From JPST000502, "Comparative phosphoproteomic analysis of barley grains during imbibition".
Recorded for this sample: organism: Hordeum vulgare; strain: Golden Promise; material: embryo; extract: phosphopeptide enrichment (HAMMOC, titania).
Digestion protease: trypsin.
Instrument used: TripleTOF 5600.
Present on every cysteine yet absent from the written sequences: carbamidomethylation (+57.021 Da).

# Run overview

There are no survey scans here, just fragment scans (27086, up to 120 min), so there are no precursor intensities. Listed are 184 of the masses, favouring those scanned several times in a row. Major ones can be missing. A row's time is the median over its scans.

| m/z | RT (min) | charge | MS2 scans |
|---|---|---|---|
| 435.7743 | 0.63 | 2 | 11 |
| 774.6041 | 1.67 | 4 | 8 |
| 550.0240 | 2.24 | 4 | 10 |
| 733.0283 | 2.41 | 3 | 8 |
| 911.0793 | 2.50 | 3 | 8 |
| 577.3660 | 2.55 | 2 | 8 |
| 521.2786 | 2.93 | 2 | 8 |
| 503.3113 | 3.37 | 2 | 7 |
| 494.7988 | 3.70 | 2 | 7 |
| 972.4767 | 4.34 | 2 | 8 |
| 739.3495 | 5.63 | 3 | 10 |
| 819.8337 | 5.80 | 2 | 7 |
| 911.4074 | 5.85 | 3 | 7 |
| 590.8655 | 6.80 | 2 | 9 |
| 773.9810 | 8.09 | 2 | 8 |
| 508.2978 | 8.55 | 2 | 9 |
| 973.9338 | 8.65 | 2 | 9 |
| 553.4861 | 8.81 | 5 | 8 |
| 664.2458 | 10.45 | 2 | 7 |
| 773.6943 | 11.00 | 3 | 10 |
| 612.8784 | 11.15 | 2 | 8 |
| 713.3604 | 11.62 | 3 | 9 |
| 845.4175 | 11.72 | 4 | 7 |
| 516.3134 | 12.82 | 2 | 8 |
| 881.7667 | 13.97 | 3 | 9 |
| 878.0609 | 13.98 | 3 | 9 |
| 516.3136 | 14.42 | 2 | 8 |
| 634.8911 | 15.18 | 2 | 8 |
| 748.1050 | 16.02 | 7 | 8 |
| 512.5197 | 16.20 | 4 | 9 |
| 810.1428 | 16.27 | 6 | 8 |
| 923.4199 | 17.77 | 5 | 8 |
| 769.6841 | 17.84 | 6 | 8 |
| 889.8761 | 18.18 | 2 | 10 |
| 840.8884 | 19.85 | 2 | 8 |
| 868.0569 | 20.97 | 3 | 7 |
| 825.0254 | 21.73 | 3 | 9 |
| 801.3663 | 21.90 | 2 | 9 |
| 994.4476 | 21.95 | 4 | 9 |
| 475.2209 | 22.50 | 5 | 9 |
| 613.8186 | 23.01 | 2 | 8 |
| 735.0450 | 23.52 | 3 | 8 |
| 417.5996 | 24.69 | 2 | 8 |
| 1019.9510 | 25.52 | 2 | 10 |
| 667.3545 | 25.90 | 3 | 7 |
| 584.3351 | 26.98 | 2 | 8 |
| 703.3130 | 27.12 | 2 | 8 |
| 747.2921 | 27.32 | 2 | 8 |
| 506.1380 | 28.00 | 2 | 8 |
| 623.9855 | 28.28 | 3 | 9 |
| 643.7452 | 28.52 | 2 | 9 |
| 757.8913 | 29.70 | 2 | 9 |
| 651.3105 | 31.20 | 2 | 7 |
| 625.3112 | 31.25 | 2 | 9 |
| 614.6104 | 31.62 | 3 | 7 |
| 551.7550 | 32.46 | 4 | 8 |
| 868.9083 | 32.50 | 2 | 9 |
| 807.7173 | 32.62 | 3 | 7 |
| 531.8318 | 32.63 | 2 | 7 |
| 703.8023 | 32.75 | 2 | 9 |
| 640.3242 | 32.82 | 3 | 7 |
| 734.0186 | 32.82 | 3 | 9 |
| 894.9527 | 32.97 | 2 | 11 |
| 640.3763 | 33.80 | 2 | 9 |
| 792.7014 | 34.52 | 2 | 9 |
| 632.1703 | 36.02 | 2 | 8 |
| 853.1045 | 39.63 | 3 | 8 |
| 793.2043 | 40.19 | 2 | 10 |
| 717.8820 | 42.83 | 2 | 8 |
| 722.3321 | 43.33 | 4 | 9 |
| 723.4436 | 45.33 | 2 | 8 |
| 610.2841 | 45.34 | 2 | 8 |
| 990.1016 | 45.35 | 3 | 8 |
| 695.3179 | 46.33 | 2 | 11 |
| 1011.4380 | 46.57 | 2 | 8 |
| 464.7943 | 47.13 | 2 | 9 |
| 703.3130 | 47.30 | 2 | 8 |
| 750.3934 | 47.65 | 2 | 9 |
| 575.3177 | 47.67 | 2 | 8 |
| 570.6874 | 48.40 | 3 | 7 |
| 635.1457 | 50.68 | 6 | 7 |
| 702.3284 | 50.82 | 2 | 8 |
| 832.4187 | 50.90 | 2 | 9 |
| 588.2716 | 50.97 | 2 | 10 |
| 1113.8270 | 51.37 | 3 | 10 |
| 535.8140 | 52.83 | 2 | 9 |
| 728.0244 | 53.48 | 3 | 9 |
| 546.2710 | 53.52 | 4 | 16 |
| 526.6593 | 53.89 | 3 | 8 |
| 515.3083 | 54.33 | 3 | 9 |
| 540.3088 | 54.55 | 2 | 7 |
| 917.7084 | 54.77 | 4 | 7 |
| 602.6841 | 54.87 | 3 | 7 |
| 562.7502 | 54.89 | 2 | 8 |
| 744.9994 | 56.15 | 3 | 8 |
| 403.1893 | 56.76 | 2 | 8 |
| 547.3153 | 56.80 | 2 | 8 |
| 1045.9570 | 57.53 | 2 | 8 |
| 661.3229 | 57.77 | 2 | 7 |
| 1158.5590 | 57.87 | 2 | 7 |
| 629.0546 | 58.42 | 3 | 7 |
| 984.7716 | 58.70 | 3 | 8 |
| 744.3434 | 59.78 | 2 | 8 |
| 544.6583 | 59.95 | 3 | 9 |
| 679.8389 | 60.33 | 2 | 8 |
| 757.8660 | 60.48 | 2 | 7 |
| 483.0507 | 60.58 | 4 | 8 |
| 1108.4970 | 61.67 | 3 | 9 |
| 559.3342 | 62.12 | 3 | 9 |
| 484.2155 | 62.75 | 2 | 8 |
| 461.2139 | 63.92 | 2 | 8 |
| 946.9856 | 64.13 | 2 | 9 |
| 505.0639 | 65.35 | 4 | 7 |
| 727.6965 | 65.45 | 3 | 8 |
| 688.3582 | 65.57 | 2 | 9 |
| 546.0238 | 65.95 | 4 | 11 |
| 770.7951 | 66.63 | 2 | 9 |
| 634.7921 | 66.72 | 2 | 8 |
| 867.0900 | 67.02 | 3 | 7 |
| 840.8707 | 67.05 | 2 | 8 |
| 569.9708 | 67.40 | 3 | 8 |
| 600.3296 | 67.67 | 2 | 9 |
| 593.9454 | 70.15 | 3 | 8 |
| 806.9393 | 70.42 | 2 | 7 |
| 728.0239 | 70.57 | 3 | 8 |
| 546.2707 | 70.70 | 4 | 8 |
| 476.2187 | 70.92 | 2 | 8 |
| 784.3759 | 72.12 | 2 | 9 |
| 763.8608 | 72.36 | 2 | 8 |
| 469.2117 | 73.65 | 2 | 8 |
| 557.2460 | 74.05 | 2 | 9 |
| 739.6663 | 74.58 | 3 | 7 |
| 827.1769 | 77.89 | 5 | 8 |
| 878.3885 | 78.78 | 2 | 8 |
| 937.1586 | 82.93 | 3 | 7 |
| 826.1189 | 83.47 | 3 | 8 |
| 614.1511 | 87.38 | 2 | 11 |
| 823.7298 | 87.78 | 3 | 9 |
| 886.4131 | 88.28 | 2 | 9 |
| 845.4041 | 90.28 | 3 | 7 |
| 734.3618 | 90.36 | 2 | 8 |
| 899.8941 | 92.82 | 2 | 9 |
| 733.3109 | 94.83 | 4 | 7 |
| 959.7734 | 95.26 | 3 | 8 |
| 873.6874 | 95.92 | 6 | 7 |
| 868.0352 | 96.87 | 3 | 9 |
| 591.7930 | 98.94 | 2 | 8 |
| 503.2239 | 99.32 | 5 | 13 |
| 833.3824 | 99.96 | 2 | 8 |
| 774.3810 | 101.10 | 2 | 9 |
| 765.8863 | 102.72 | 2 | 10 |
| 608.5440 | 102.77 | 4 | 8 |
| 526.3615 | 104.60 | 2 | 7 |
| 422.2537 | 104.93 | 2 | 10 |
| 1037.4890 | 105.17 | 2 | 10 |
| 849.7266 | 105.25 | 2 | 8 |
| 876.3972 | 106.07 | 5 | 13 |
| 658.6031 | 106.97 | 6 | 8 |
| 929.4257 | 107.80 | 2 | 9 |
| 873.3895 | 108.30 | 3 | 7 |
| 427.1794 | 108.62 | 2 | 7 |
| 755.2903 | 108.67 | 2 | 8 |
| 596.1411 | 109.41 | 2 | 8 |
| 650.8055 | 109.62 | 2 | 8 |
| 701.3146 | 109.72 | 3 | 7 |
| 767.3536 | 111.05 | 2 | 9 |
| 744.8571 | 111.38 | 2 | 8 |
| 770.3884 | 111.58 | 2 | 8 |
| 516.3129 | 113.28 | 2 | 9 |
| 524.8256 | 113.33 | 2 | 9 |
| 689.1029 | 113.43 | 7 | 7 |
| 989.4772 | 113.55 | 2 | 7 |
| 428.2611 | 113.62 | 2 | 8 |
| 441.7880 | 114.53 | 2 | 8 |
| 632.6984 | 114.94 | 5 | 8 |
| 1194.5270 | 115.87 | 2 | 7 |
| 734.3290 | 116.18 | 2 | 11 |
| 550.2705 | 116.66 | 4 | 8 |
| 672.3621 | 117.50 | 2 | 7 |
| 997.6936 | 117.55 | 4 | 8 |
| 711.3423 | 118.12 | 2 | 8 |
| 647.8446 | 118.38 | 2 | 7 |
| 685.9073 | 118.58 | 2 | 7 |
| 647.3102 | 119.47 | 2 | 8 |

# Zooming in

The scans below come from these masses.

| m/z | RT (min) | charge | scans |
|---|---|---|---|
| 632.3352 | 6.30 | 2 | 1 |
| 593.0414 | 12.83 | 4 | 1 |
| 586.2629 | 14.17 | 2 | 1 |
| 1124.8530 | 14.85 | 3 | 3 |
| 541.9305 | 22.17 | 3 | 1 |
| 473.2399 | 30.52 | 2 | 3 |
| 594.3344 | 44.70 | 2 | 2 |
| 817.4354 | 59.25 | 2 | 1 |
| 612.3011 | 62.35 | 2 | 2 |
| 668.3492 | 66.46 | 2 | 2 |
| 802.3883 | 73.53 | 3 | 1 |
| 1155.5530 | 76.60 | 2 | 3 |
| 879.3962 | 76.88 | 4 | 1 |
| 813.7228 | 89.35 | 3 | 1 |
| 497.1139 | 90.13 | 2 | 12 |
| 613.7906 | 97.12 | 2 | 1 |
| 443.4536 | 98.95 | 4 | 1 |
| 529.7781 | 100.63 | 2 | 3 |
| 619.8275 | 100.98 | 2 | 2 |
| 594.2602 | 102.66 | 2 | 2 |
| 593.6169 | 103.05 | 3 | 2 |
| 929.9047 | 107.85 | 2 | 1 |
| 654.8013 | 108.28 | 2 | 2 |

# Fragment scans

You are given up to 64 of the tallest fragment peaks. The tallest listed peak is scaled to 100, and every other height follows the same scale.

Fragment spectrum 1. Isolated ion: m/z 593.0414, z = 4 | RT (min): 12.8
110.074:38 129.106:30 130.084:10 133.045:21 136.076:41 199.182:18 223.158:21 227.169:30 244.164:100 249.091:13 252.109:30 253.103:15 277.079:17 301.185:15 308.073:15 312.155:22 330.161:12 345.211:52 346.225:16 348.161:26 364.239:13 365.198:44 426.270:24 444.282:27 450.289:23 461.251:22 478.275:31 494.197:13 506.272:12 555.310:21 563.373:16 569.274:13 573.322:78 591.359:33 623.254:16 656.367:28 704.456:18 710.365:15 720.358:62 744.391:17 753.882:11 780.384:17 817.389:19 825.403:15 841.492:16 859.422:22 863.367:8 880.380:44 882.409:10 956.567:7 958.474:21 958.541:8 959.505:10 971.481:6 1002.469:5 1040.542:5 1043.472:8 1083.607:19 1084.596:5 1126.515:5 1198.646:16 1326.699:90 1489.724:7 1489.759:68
Match: ILNHLIHNQNEYCM(ox)EVTPK (0.99)
Annotation: {"imm(H)": 110.074, "y1-17": 130.084, "imm(Y)": 136.076, "a2": 199.182, "y2": 244.164, "int NH": 252.109, "int CM(ox)": 308.073, "y3": 345.211, "y4-18": 426.270, "y4": 444.282, "b4-17": 461.251, "b4": 478.275, "y5-18": 555.310, "y5": 573.322, "b5": 591.359, "b6": 704.456, "y6": 720.358, "b13(2+)": 825.403, "b7": 841.492, "y7-17": 863.367, "y7": 880.380, "y8": 1043.472, "b9": 1083.607, "b11": 1326.699, "b12": 1489.759}

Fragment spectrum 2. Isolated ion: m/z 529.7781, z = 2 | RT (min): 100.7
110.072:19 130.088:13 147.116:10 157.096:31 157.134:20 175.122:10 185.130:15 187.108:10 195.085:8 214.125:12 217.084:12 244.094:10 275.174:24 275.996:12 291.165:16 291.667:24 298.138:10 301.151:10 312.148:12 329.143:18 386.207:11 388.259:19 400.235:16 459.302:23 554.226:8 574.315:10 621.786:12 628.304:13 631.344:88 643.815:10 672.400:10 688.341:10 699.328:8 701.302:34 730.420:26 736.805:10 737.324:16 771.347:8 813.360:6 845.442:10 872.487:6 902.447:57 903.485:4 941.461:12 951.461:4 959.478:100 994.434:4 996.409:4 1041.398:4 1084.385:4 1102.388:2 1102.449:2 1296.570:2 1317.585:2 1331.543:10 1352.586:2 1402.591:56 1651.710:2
Match: VGGDVGDALGAK (0.99)
Annotation: {"y1-17": 130.088, "b2": 157.096, "int AL-28": 157.134, "int AL": 185.130, "int GDA": 244.094, "y3": 275.174, "a4": 301.151, "b4": 329.143, "y4": 388.259, "y6": 574.315, "y7": 631.344, "y8": 730.420, "y9": 845.442, "y10": 902.447, "y11-18": 941.461, "y11": 959.478}

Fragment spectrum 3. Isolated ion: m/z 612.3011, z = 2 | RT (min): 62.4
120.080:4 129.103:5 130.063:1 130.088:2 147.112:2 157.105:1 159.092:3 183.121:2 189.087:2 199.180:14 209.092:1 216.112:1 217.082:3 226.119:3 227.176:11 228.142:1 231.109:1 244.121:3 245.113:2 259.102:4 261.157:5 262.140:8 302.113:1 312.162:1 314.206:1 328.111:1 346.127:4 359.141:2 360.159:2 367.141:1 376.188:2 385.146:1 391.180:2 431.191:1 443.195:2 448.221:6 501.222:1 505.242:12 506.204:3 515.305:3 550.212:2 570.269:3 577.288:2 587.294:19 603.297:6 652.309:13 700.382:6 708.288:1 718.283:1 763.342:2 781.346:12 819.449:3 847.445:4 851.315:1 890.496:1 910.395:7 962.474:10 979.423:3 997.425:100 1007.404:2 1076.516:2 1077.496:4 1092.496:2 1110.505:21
Match: ILSEEFGWDK (0.99)
Annotation: {"imm(F)": 120.080, "y1-18": 129.103, "y1-17": 130.088, "y1": 147.112, "imm(W)": 159.092, "int SE-28": 189.087, "a2": 199.180, "int SE": 217.082, "b2": 227.176, "y2-17": 245.113, "y2": 262.140, "int WD": 302.113, "b3": 314.206, "int SEE-18": 328.111, "int SEE": 346.127, "y6(2+)": 391.180, "y3-17": 431.191, "y3": 448.221, "y4": 505.242, "int FGWD": 506.204, "prec-18(2+)": 603.297, "y5": 652.309, "y6-18": 763.342, "y6": 781.346, "y7": 910.395, "b8": 962.474, "y8-18": 979.423, "y8": 997.425, "b9": 1077.496, "y9-18": 1092.496, "y9": 1110.505}
Likely co-fragmented peptide: RAPFDLFDNK/2 at m/z 611.81, with y2 261.157, b5 587.294, b6 700.382, b7 847.445, b9 1076.516

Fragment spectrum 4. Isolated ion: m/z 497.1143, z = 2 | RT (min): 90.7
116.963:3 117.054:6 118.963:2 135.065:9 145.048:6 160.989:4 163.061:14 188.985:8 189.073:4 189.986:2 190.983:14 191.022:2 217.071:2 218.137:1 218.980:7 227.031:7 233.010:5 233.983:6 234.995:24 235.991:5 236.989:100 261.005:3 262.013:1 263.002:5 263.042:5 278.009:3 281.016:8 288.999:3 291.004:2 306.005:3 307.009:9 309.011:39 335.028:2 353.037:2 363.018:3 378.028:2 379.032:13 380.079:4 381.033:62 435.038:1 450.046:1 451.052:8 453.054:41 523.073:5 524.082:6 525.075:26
Match: unknown

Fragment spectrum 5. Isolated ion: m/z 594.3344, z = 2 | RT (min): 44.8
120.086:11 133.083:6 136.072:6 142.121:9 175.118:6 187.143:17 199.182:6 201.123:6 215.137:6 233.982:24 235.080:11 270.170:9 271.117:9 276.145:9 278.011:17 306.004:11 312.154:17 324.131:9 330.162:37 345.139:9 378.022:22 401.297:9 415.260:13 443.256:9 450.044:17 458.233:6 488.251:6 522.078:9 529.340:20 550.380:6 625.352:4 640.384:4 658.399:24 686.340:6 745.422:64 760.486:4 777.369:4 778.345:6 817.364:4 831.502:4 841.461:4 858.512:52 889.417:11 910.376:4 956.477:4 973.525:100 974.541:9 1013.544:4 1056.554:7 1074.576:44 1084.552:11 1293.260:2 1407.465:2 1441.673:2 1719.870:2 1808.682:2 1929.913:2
Match: ITDISEQILR (0.99)
Annotation: {"y1": 175.118, "a2": 187.143, "int IS": 201.123, "b2": 215.137, "b3-18": 312.154, "b3": 330.162, "int SEQ": 345.139, "b4": 443.256, "y4": 529.340, "y5-18": 640.384, "y5": 658.399, "y6": 745.422, "y7-17": 841.461, "y7": 858.512, "y8": 973.525, "b9": 1013.544, "y9-18": 1056.554, "y9": 1074.576}

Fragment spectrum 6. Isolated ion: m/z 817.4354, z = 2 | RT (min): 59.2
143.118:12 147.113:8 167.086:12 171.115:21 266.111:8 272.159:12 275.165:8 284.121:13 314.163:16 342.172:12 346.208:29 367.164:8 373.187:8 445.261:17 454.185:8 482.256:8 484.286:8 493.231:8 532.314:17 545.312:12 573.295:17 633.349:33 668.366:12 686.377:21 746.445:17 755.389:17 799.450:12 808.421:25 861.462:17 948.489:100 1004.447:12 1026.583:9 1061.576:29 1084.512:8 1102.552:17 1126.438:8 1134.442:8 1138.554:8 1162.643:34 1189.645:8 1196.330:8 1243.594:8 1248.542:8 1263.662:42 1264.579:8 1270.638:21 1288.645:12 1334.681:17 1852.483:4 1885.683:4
Match: AVEATTLSDITSVAQK (0.99)
Annotation: {"a2": 143.118, "y1": 147.113, "b2": 171.115, "a3": 272.159, "y3": 346.208, "y5": 532.314, "b6": 573.295, "y6": 633.349, "b7-18": 668.366, "b7": 686.377, "y7": 746.445, "b8-18": 755.389, "prec-18(2+)": 808.421, "y8": 861.462, "y9": 948.489, "y10": 1061.576, "b11": 1102.552, "y11": 1162.643, "y12": 1263.662, "b13-18": 1270.638, "b13": 1288.645}

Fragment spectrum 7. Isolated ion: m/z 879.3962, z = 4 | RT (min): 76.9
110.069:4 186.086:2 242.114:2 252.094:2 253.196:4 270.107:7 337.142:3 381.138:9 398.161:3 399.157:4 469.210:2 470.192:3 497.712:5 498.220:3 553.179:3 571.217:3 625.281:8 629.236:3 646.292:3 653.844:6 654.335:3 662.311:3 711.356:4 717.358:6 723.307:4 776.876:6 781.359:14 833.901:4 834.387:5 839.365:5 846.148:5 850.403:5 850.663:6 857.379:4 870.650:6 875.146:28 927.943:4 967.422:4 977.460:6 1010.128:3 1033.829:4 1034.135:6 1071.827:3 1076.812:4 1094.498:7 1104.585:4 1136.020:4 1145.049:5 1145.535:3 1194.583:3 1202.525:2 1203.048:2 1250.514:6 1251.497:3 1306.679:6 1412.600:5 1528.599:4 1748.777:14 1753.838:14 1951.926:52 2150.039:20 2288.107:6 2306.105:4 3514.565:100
Match: QGTEADTATHVSS(ph)PTPTSNMDNAGSYAEAVLRR (0.50); QGTEADTATHVS(ph)SPTPTSNMDNAGSYAEAVLRR (0.10); QGTEADTAT(ph)HVSSPTPTSNMDNAGSYAEAVLRR (0.10); QGTEADTATHVSSPT(ph)PTSNMDNAGSYAEAVLRR (0.05); something else (0.25)
Localization is not certain.
Annotation under the best match: {"imm(H)": 110.069, "b2": 186.086, "b3-17": 270.107, "b4-18": 398.161, "b4-17": 399.157, "b5-18": 469.210, "b5-17": 470.192, "b10-18(2+)": 497.712, "y12(2+)": 653.844, "y13(2+)": 711.356, "y20(3+)": 717.358, "y14(2+)": 776.876, "y15(2+)": 833.901, "b9-18": 857.379, "prec-17(4+)": 875.146, "y17(2+)": 927.943, "y28(3+)": 1010.128, "y30(3+)": 1076.812, "y10-17": 1104.585, "y22(2+)": 1202.525, "y12": 1306.679, "y16": 1753.838, "y18": 1951.926, "y20": 2150.039, "y22-98": 2306.105, "prec": 3514.565}

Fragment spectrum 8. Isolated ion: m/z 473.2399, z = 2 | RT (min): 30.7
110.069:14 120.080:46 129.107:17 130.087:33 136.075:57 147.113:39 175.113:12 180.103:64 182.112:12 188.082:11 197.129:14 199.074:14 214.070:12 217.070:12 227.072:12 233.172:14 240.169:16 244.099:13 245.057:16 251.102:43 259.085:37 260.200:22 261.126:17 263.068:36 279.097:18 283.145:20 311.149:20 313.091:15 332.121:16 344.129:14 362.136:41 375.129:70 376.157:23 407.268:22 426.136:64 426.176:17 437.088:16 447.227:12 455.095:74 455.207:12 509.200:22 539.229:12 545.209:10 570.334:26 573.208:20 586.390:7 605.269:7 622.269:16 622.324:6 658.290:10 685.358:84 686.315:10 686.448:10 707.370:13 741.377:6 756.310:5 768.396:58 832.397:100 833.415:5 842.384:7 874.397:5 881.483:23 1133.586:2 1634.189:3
Match: IM(ox)DYFIK (0.85); LM(ox)DYFIK (0.15)
I/L variants: identical fragment masses.
Annotation under the best match: {"imm(F)": 120.080, "y1-17": 130.087, "imm(Y)": 136.075, "y1": 147.113, "b2-64": 197.129, "y2": 260.200, "b2": 261.126, "b3": 376.157, "y3": 407.268, "int M(ox)DY": 426.136, "b4": 539.229, "y4": 570.334, "int M(ox)DYF": 573.208, "y5": 685.358, "y6-64": 768.396, "y6": 832.397}

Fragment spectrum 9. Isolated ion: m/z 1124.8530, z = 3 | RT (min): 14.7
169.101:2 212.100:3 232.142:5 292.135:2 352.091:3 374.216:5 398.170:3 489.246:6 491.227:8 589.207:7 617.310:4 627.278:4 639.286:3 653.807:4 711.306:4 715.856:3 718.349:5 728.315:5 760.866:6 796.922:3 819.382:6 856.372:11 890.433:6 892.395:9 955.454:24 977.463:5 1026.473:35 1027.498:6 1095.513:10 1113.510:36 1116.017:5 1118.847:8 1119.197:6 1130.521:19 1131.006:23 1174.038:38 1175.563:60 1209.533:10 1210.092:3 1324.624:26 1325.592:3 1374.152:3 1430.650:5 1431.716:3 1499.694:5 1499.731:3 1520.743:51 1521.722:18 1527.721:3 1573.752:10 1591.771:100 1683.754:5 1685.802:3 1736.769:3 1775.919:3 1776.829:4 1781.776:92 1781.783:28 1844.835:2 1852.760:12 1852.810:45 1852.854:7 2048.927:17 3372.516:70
Match: APANDSATQVASPNPVAPSS(ph)PSAPTSATTQDAAGR (0.85); APANDSATQVASPNPVAPSSPS(ph)APTSATTQDAAGR (0.05)
Localization is not certain.
Annotation under the best match: {"y2": 232.142, "int PSS(ph)": 352.091, "y4": 374.216, "int PAND": 398.170, "y5": 489.246, "y6": 617.310, "b7": 627.278, "b8-17": 711.306, "y15(2+)": 715.856, "y7": 718.349, "b8": 728.315, "y8": 819.382, "b9": 856.372, "y9": 890.433, "b10": 955.454, "y10": 977.463, "b11": 1026.473, "b12-18": 1095.513, "b12": 1113.510, "prec-18(3+)": 1118.847, "y23(2+)": 1130.521, "y24(2+)": 1174.038, "y12": 1175.563, "y25(2+)": 1209.533, "y26-98(2+)": 1210.092, "b14": 1324.624, "y16-98": 1499.694, "b16": 1520.743, "b17-18": 1573.752, "b17": 1591.771, "y18": 1781.776, "y19": 1852.810, "y21": 2048.927}

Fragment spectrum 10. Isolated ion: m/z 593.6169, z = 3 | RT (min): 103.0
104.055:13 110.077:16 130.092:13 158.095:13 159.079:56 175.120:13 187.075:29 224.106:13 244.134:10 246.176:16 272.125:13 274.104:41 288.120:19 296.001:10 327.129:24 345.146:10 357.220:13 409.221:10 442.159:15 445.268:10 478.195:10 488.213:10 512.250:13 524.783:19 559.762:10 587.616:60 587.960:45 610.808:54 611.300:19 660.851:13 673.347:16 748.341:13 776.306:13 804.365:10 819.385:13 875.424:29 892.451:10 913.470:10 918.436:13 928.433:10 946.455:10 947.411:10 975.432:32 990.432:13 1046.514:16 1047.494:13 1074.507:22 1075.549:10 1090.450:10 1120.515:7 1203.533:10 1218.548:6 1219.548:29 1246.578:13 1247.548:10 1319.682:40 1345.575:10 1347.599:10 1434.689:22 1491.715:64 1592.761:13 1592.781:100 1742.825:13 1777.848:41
Match: DATGDVGDRTGSMAAQVK (0.90)
Annotation: {"imm(M)": 104.055, "a2": 159.079, "y2": 246.176, "int GDV": 272.125, "int TGD": 274.104, "b3": 288.120, "b4-18": 327.129, "b4": 345.146, "y3-17": 357.220, "b5-18": 442.159, "y10(2+)": 524.783, "prec-18(3+)": 587.616, "y12(2+)": 610.808, "y9-17": 875.424, "y9": 892.451, "y13": 1319.682, "y14": 1434.689, "y15": 1491.715, "y16": 1592.761}

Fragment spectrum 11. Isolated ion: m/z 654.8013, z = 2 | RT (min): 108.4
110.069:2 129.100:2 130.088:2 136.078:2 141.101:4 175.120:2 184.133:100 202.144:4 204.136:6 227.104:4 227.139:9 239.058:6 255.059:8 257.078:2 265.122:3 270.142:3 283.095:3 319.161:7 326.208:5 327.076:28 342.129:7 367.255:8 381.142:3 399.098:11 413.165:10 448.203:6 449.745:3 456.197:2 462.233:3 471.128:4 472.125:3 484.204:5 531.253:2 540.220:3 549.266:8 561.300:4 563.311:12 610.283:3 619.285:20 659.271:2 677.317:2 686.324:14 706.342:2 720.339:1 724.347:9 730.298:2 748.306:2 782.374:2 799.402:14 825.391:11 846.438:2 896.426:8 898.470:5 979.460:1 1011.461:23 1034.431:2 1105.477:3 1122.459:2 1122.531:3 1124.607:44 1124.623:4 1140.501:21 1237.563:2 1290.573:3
Match: APEDATYLEDGK (0.99)
Annotation: {"y1-17": 130.088, "imm(Y)": 136.078, "a2": 141.101, "y2": 204.136, "a3": 270.142, "y3": 319.161, "int PED": 342.129, "b4": 413.165, "y4": 448.203, "b5": 484.204, "y11-18(2+)": 610.283, "y11(2+)": 619.285, "y6-18": 706.342, "y6": 724.347, "b7-18": 730.298, "b7": 748.306, "y7": 825.391, "y8": 896.426, "y9": 1011.461, "b10": 1105.477, "y10": 1140.501, "y11": 1237.563}

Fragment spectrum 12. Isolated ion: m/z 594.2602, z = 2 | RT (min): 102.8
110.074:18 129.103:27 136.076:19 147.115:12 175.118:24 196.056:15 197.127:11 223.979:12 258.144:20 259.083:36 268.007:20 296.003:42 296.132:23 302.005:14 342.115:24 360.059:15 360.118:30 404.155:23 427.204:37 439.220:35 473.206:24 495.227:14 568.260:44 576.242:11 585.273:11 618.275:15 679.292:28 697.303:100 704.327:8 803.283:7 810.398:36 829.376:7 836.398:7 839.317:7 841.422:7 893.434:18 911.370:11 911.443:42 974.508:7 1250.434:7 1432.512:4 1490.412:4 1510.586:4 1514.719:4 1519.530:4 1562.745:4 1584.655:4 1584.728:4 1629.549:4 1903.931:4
Match: EM(ox)TLEEYEK (0.99)
Annotation: {"y1-18": 129.103, "imm(Y)": 136.076, "y1": 147.115, "y2-18": 258.144, "b3-18": 360.118, "y3": 439.220, "b4-18": 473.206, "y4": 568.260, "y5-18": 679.292, "y5": 697.303, "y6": 810.398, "y7-18": 893.434, "y7": 911.443}

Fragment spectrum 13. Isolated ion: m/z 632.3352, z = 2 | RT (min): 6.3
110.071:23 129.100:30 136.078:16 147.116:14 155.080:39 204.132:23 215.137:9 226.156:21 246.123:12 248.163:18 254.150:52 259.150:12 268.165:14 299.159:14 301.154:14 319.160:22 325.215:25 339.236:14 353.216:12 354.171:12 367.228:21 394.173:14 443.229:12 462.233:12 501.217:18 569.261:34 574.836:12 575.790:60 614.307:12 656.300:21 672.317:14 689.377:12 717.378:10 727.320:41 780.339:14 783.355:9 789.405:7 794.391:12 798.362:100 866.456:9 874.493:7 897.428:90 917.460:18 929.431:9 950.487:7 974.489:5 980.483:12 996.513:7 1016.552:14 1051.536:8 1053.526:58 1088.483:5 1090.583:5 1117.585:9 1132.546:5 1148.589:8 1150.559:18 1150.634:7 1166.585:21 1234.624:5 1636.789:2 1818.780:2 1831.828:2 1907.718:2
Match: IPGVVAASSYDGK (0.99)
Annotation: {"imm(Y)": 136.078, "y1": 147.116, "int PG": 155.080, "y2": 204.132, "int PGV": 254.150, "b3": 268.165, "y3-18": 301.154, "y3": 319.160, "a4": 339.236, "int PGVV": 353.216, "b4": 367.228, "y5": 569.261, "y12(2+)": 575.790, "y6": 656.300, "y7": 727.320, "y8-18": 780.339, "y8": 798.362, "y9": 897.428, "y10": 996.513, "y11": 1053.526, "y12-18": 1132.546, "y12": 1150.559}

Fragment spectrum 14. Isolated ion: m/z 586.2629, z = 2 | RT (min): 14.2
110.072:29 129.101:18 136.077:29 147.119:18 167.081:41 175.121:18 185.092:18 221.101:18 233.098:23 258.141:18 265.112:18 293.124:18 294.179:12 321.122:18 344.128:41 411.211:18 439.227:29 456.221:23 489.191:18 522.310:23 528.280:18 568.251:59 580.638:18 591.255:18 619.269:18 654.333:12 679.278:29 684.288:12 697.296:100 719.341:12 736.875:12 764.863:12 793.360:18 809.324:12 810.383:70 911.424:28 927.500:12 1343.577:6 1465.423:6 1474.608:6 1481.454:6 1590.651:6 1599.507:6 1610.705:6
Compared with scan 12, the neutral mass is about 15.99 Da lighter. Recurring here: that scan's y3, y4, y5, y6 and y7.
Match: EMTLEEYEK (0.99)
Annotation: {"y1-18": 129.101, "imm(Y)": 136.077, "a2": 233.098, "y2-18": 258.141, "b3-18": 344.128, "y3": 439.227, "y7(2+)": 456.221, "y4": 568.251, "y5-18": 679.278, "y5": 697.296, "y6-17": 793.360, "y6": 810.383, "y7": 911.424}

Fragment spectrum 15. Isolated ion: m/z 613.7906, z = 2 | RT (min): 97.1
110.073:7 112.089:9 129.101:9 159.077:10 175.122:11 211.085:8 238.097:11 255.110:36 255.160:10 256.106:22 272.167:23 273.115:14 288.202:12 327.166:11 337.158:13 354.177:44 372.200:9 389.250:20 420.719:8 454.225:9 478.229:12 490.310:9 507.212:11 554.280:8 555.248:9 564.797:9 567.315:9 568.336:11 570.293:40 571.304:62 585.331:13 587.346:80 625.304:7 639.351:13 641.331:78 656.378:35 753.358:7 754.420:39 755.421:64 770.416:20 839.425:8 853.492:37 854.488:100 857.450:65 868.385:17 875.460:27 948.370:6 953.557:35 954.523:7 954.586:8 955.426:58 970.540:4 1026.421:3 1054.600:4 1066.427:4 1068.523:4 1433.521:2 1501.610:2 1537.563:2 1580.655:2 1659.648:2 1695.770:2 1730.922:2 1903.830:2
Match: TGISNS(ph)PTTLR (0.99)
Annotation: {"b2": 159.077, "y1": 175.122, "y2": 288.202, "y3": 389.250, "prec-98(2+)": 564.797, "y5": 587.346, "y6-98": 656.378, "y7-98": 770.416, "y8-98": 857.450, "y7": 868.385, "y8": 955.426, "y9-98": 970.540, "y9": 1068.523}

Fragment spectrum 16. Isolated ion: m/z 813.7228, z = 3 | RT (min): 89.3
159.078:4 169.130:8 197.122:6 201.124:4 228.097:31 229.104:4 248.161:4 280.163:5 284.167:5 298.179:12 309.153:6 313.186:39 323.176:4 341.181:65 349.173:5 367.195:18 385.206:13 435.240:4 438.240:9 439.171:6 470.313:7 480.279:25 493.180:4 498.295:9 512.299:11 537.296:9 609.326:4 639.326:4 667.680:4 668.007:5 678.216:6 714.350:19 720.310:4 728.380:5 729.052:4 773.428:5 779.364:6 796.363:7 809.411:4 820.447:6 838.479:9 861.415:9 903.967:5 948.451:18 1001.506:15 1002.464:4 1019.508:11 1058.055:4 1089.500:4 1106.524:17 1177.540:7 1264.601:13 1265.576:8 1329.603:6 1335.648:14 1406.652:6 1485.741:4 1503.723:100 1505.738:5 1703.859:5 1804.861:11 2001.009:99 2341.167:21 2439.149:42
Match: SAS(ph)LPVTSIPAASASASFSDSLHR (0.75); S(ph)ASLPVTSIPAASASASFSDSLHR (0.20)
Localization is not certain.
Annotation under the best match: {"b2": 159.078, "int VT": 201.124, "b3-98": 228.097, "int PVT": 298.179, "b4-98": 341.181, "y6-17(2+)": 349.173, "int PVTS": 385.206, "b5-98": 438.240, "int PVTSI": 498.295, "y4": 512.299, "b6-98": 537.296, "y6": 714.350, "b9-98": 838.479, "y7": 861.415, "y8": 948.451, "y9-17": 1002.464, "y9": 1019.508, "y10-17": 1089.500, "y10": 1106.524, "y11": 1177.540, "y12": 1264.601, "y13": 1335.648, "y14": 1406.652, "y15": 1503.723, "y17": 1703.859, "y18": 1804.861, "y20": 2001.009, "prec": 2439.149}

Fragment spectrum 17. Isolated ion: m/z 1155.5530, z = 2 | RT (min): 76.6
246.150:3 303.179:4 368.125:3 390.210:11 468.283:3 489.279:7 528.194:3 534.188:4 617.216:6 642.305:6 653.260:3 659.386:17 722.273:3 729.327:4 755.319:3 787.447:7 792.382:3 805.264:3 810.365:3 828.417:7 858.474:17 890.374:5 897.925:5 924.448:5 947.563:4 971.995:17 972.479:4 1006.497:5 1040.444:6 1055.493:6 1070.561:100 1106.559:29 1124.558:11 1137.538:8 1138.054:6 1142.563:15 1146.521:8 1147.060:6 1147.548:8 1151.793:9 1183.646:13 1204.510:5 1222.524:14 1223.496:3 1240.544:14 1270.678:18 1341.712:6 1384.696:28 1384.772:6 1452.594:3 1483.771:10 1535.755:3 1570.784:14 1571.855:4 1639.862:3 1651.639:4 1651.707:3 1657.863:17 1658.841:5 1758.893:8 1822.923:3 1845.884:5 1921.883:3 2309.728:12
Match: SIS(ph)PSTSSVNSLPDAQGLVSGAR (0.95)
Annotation: {"y3": 303.179, "b3": 368.125, "y4": 390.210, "y5": 489.279, "b5-18": 534.188, "b7-98": 642.305, "b6": 653.260, "y7": 659.386, "b7-18": 722.273, "y8": 787.447, "b9-98": 828.417, "y9": 858.474, "y20(2+)": 971.995, "y21-98(2+)": 1006.497, "b10": 1040.444, "y21(2+)": 1055.493, "y11": 1070.561, "prec-98(2+)": 1106.559, "b12-98": 1142.563, "prec-17(2+)": 1147.060, "y12": 1183.646, "b12-18": 1222.524, "b12-17": 1223.496, "b12": 1240.544, "y13": 1270.678, "y14": 1384.696, "y15": 1483.771, "y17-18": 1639.862, "b16": 1651.707, "y17": 1657.863, "y18": 1758.893, "b19-98": 1822.923}

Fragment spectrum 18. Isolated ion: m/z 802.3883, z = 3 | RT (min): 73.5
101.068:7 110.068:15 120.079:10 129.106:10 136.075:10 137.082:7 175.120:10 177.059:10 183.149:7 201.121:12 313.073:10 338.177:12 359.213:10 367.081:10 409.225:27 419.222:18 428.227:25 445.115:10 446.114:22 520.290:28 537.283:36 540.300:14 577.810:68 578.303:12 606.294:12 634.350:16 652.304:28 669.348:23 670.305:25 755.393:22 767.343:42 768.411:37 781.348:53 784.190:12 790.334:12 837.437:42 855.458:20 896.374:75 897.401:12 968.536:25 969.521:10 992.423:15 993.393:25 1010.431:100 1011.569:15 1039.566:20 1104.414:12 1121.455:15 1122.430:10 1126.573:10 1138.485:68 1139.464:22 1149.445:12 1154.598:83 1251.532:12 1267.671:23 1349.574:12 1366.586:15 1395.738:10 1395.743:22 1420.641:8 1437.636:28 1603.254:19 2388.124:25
Match: HRVFEVSLADLQNDEDQAYR (0.99)
Annotation: {"imm(H)": 110.068, "imm(F)": 120.079, "imm(Y)": 136.075, "y1": 175.120, "y2": 338.177, "y3": 409.225, "b7-18(2+)": 419.222, "b7(2+)": 428.227, "b9(2+)": 520.290, "y4": 537.283, "b4": 540.300, "b10(2+)": 577.810, "b11(2+)": 634.350, "y5": 652.304, "b5": 669.348, "b13(2+)": 755.393, "y13-17(2+)": 767.343, "b6": 768.411, "y6": 781.348, "b7-18": 837.437, "b7": 855.458, "y7": 896.374, "b8": 968.536, "y8-18": 992.423, "y8-17": 993.393, "y8": 1010.431, "a9": 1011.569, "b9": 1039.566, "y9-17": 1121.455, "y9": 1138.485, "b10": 1154.598, "b11": 1267.671, "y11-17": 1349.574, "y11": 1366.586, "b12": 1395.738, "y12": 1437.636}

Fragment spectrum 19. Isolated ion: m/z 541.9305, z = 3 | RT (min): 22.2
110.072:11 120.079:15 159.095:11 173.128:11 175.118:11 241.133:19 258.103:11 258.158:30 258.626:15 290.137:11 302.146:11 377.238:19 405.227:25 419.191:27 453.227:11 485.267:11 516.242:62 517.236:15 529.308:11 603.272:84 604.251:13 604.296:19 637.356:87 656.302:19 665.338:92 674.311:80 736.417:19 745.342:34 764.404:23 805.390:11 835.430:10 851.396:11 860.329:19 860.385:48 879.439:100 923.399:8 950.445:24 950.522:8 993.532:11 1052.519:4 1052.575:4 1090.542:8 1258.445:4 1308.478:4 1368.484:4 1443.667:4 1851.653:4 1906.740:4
Match: TRFPYVDAASPEDR (0.99)
Annotation: {"imm(F)": 120.079, "y1": 175.118, "b2-17": 241.133, "b2": 258.158, "y4(2+)": 258.626, "y5(2+)": 302.146, "b3": 405.227, "y3": 419.191, "y4": 516.242, "y5": 603.272, "y6-18": 656.302, "b5": 665.338, "y6": 674.311, "a6": 736.417, "y7": 745.342, "b6": 764.404, "y8": 860.385, "b7": 879.439, "b10-18": 1090.542}

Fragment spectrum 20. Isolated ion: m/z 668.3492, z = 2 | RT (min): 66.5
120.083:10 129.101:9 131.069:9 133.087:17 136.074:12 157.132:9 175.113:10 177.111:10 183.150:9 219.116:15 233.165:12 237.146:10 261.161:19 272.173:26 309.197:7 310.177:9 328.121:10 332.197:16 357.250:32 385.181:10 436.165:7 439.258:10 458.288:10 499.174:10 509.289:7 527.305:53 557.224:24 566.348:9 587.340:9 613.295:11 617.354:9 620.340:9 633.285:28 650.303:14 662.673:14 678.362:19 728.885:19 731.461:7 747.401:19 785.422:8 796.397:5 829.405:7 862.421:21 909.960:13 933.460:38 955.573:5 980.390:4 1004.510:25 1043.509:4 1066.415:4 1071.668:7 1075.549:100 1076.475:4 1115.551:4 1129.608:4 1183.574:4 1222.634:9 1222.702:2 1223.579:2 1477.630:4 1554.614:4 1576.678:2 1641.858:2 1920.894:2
Match: IFAAADGFGEPLK (0.99)
Annotation: {"imm(F)": 120.083, "y1-18": 129.101, "a2": 233.165, "b2": 261.161, "b3": 332.197, "y3": 357.250, "y7": 747.401, "y8": 862.421, "y9": 933.460, "y10": 1004.510, "y11": 1075.549, "y12": 1222.634}

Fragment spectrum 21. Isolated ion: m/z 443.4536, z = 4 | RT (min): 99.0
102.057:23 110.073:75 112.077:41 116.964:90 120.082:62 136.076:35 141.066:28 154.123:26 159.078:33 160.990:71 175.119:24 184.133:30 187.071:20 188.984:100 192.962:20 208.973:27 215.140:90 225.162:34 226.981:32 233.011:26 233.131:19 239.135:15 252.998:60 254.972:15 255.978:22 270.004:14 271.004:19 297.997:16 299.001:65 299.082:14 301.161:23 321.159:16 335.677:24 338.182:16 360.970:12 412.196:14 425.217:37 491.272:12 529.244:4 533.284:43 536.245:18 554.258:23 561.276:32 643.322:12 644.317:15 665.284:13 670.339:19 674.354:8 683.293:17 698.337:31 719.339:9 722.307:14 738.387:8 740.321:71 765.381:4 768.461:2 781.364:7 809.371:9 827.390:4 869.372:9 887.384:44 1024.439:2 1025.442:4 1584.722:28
Match: GESGRPYHFGEESYR (0.99)
Annotation: {"imm(H)": 110.073, "imm(F)": 120.082, "imm(Y)": 136.076, "a2": 159.078, "y1": 175.119, "b2": 187.071, "int SGR": 301.161, "y2-17": 321.159, "y2": 338.182, "y3": 425.217, "y4-18": 536.245, "y4": 554.258, "y5-18": 665.284, "y5": 683.293, "y6-18": 722.307, "y6": 740.321, "y7-18": 869.372, "y7": 887.384, "y8": 1024.439, "y13": 1584.722}

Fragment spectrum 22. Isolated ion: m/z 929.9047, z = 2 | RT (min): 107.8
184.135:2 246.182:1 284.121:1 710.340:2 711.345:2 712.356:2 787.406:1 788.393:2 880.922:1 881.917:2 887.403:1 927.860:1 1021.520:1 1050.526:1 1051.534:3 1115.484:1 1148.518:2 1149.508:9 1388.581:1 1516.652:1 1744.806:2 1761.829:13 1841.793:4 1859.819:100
Match: DATGDVGDRTGS(ph)MAAQVK (0.35); DATGDVGDRT(ph)GSMAAQVK (0.15); DAT(ph)GDVGDRTGSMAAQVK (0.10); something else (0.40)
Localization is not certain.
Annotation under the best match: {"y2": 246.182, "prec-98(2+)": 880.922}

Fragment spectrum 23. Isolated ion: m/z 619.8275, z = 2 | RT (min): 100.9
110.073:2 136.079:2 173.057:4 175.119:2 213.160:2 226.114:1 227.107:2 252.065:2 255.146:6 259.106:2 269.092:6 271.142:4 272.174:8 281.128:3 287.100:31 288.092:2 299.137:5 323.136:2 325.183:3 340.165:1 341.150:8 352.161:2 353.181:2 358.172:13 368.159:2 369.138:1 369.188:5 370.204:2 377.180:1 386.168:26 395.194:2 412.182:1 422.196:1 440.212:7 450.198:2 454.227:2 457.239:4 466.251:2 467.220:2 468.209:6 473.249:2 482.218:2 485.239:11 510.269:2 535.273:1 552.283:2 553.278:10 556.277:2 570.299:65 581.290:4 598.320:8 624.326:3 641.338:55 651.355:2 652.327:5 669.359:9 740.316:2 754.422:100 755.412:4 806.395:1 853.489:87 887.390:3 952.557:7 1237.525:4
Match: DGNVVLAPSNPR (0.99)
Annotation: {"b2": 173.057, "y1": 175.119, "int VL": 213.160, "y2-17": 255.146, "a3": 259.106, "b3-18": 269.092, "int GNV": 271.142, "y2": 272.174, "int PSN-18": 281.128, "b3": 287.100, "int PSN": 299.137, "a4": 358.172, "b4-18": 368.159, "b4-17": 369.138, "y3-17": 369.188, "b4": 386.168, "a5": 457.239, "b5-18": 467.220, "b5-17": 468.209, "y4": 473.249, "b5": 485.239, "y5-18": 552.283, "y5-17": 553.278, "y5": 570.299, "b6-17": 581.290, "b6": 598.320, "y6": 641.338, "b7-18": 651.355, "b7-17": 652.327, "b7": 669.359, "y7": 754.422, "y8": 853.489, "y9": 952.557}

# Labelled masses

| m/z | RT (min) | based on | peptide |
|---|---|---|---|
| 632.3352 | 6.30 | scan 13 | IPGVVAASSYDGK |
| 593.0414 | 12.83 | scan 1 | ILNHLIHNQNEYCM(ox)EVTPK |
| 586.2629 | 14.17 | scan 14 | EMTLEEYEK |
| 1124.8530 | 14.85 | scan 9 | APANDSATQVASPNPVAPSS(ph)PSAPTSATTQDAAGR (site uncertain) |
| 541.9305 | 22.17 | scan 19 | TRFPYVDAASPEDR |
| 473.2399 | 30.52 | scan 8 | IM(ox)DYFIK |
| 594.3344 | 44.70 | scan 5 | ITDISEQILR |
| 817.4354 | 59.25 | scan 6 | AVEATTLSDITSVAQK |
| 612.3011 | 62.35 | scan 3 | ILSEEFGWDK |
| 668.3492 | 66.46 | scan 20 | IFAAADGFGEPLK |
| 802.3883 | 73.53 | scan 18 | HRVFEVSLADLQNDEDQAYR |
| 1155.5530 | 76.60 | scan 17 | SIS(ph)PSTSSVNSLPDAQGLVSGAR |
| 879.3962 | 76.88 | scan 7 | QGTEADTATHVSS(ph)PTPTSNMDNAGSYAEAVLRR (uncertain) |
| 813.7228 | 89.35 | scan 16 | SAS(ph)LPVTSIPAASASASFSDSLHR (site uncertain) |
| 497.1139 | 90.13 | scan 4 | unlabelled |
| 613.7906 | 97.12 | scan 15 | TGISNS(ph)PTTLR |
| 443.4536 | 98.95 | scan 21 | GESGRPYHFGEESYR |
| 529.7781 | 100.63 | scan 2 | VGGDVGDALGAK |
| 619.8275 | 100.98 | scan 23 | DGNVVLAPSNPR |
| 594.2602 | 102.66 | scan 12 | EM(ox)TLEEYEK |
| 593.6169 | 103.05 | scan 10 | DATGDVGDRTGSMAAQVK |
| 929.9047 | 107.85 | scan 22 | DATGDVGDRTGS(ph)MAAQVK (only a guess) |
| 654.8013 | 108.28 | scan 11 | APEDATYLEDGK |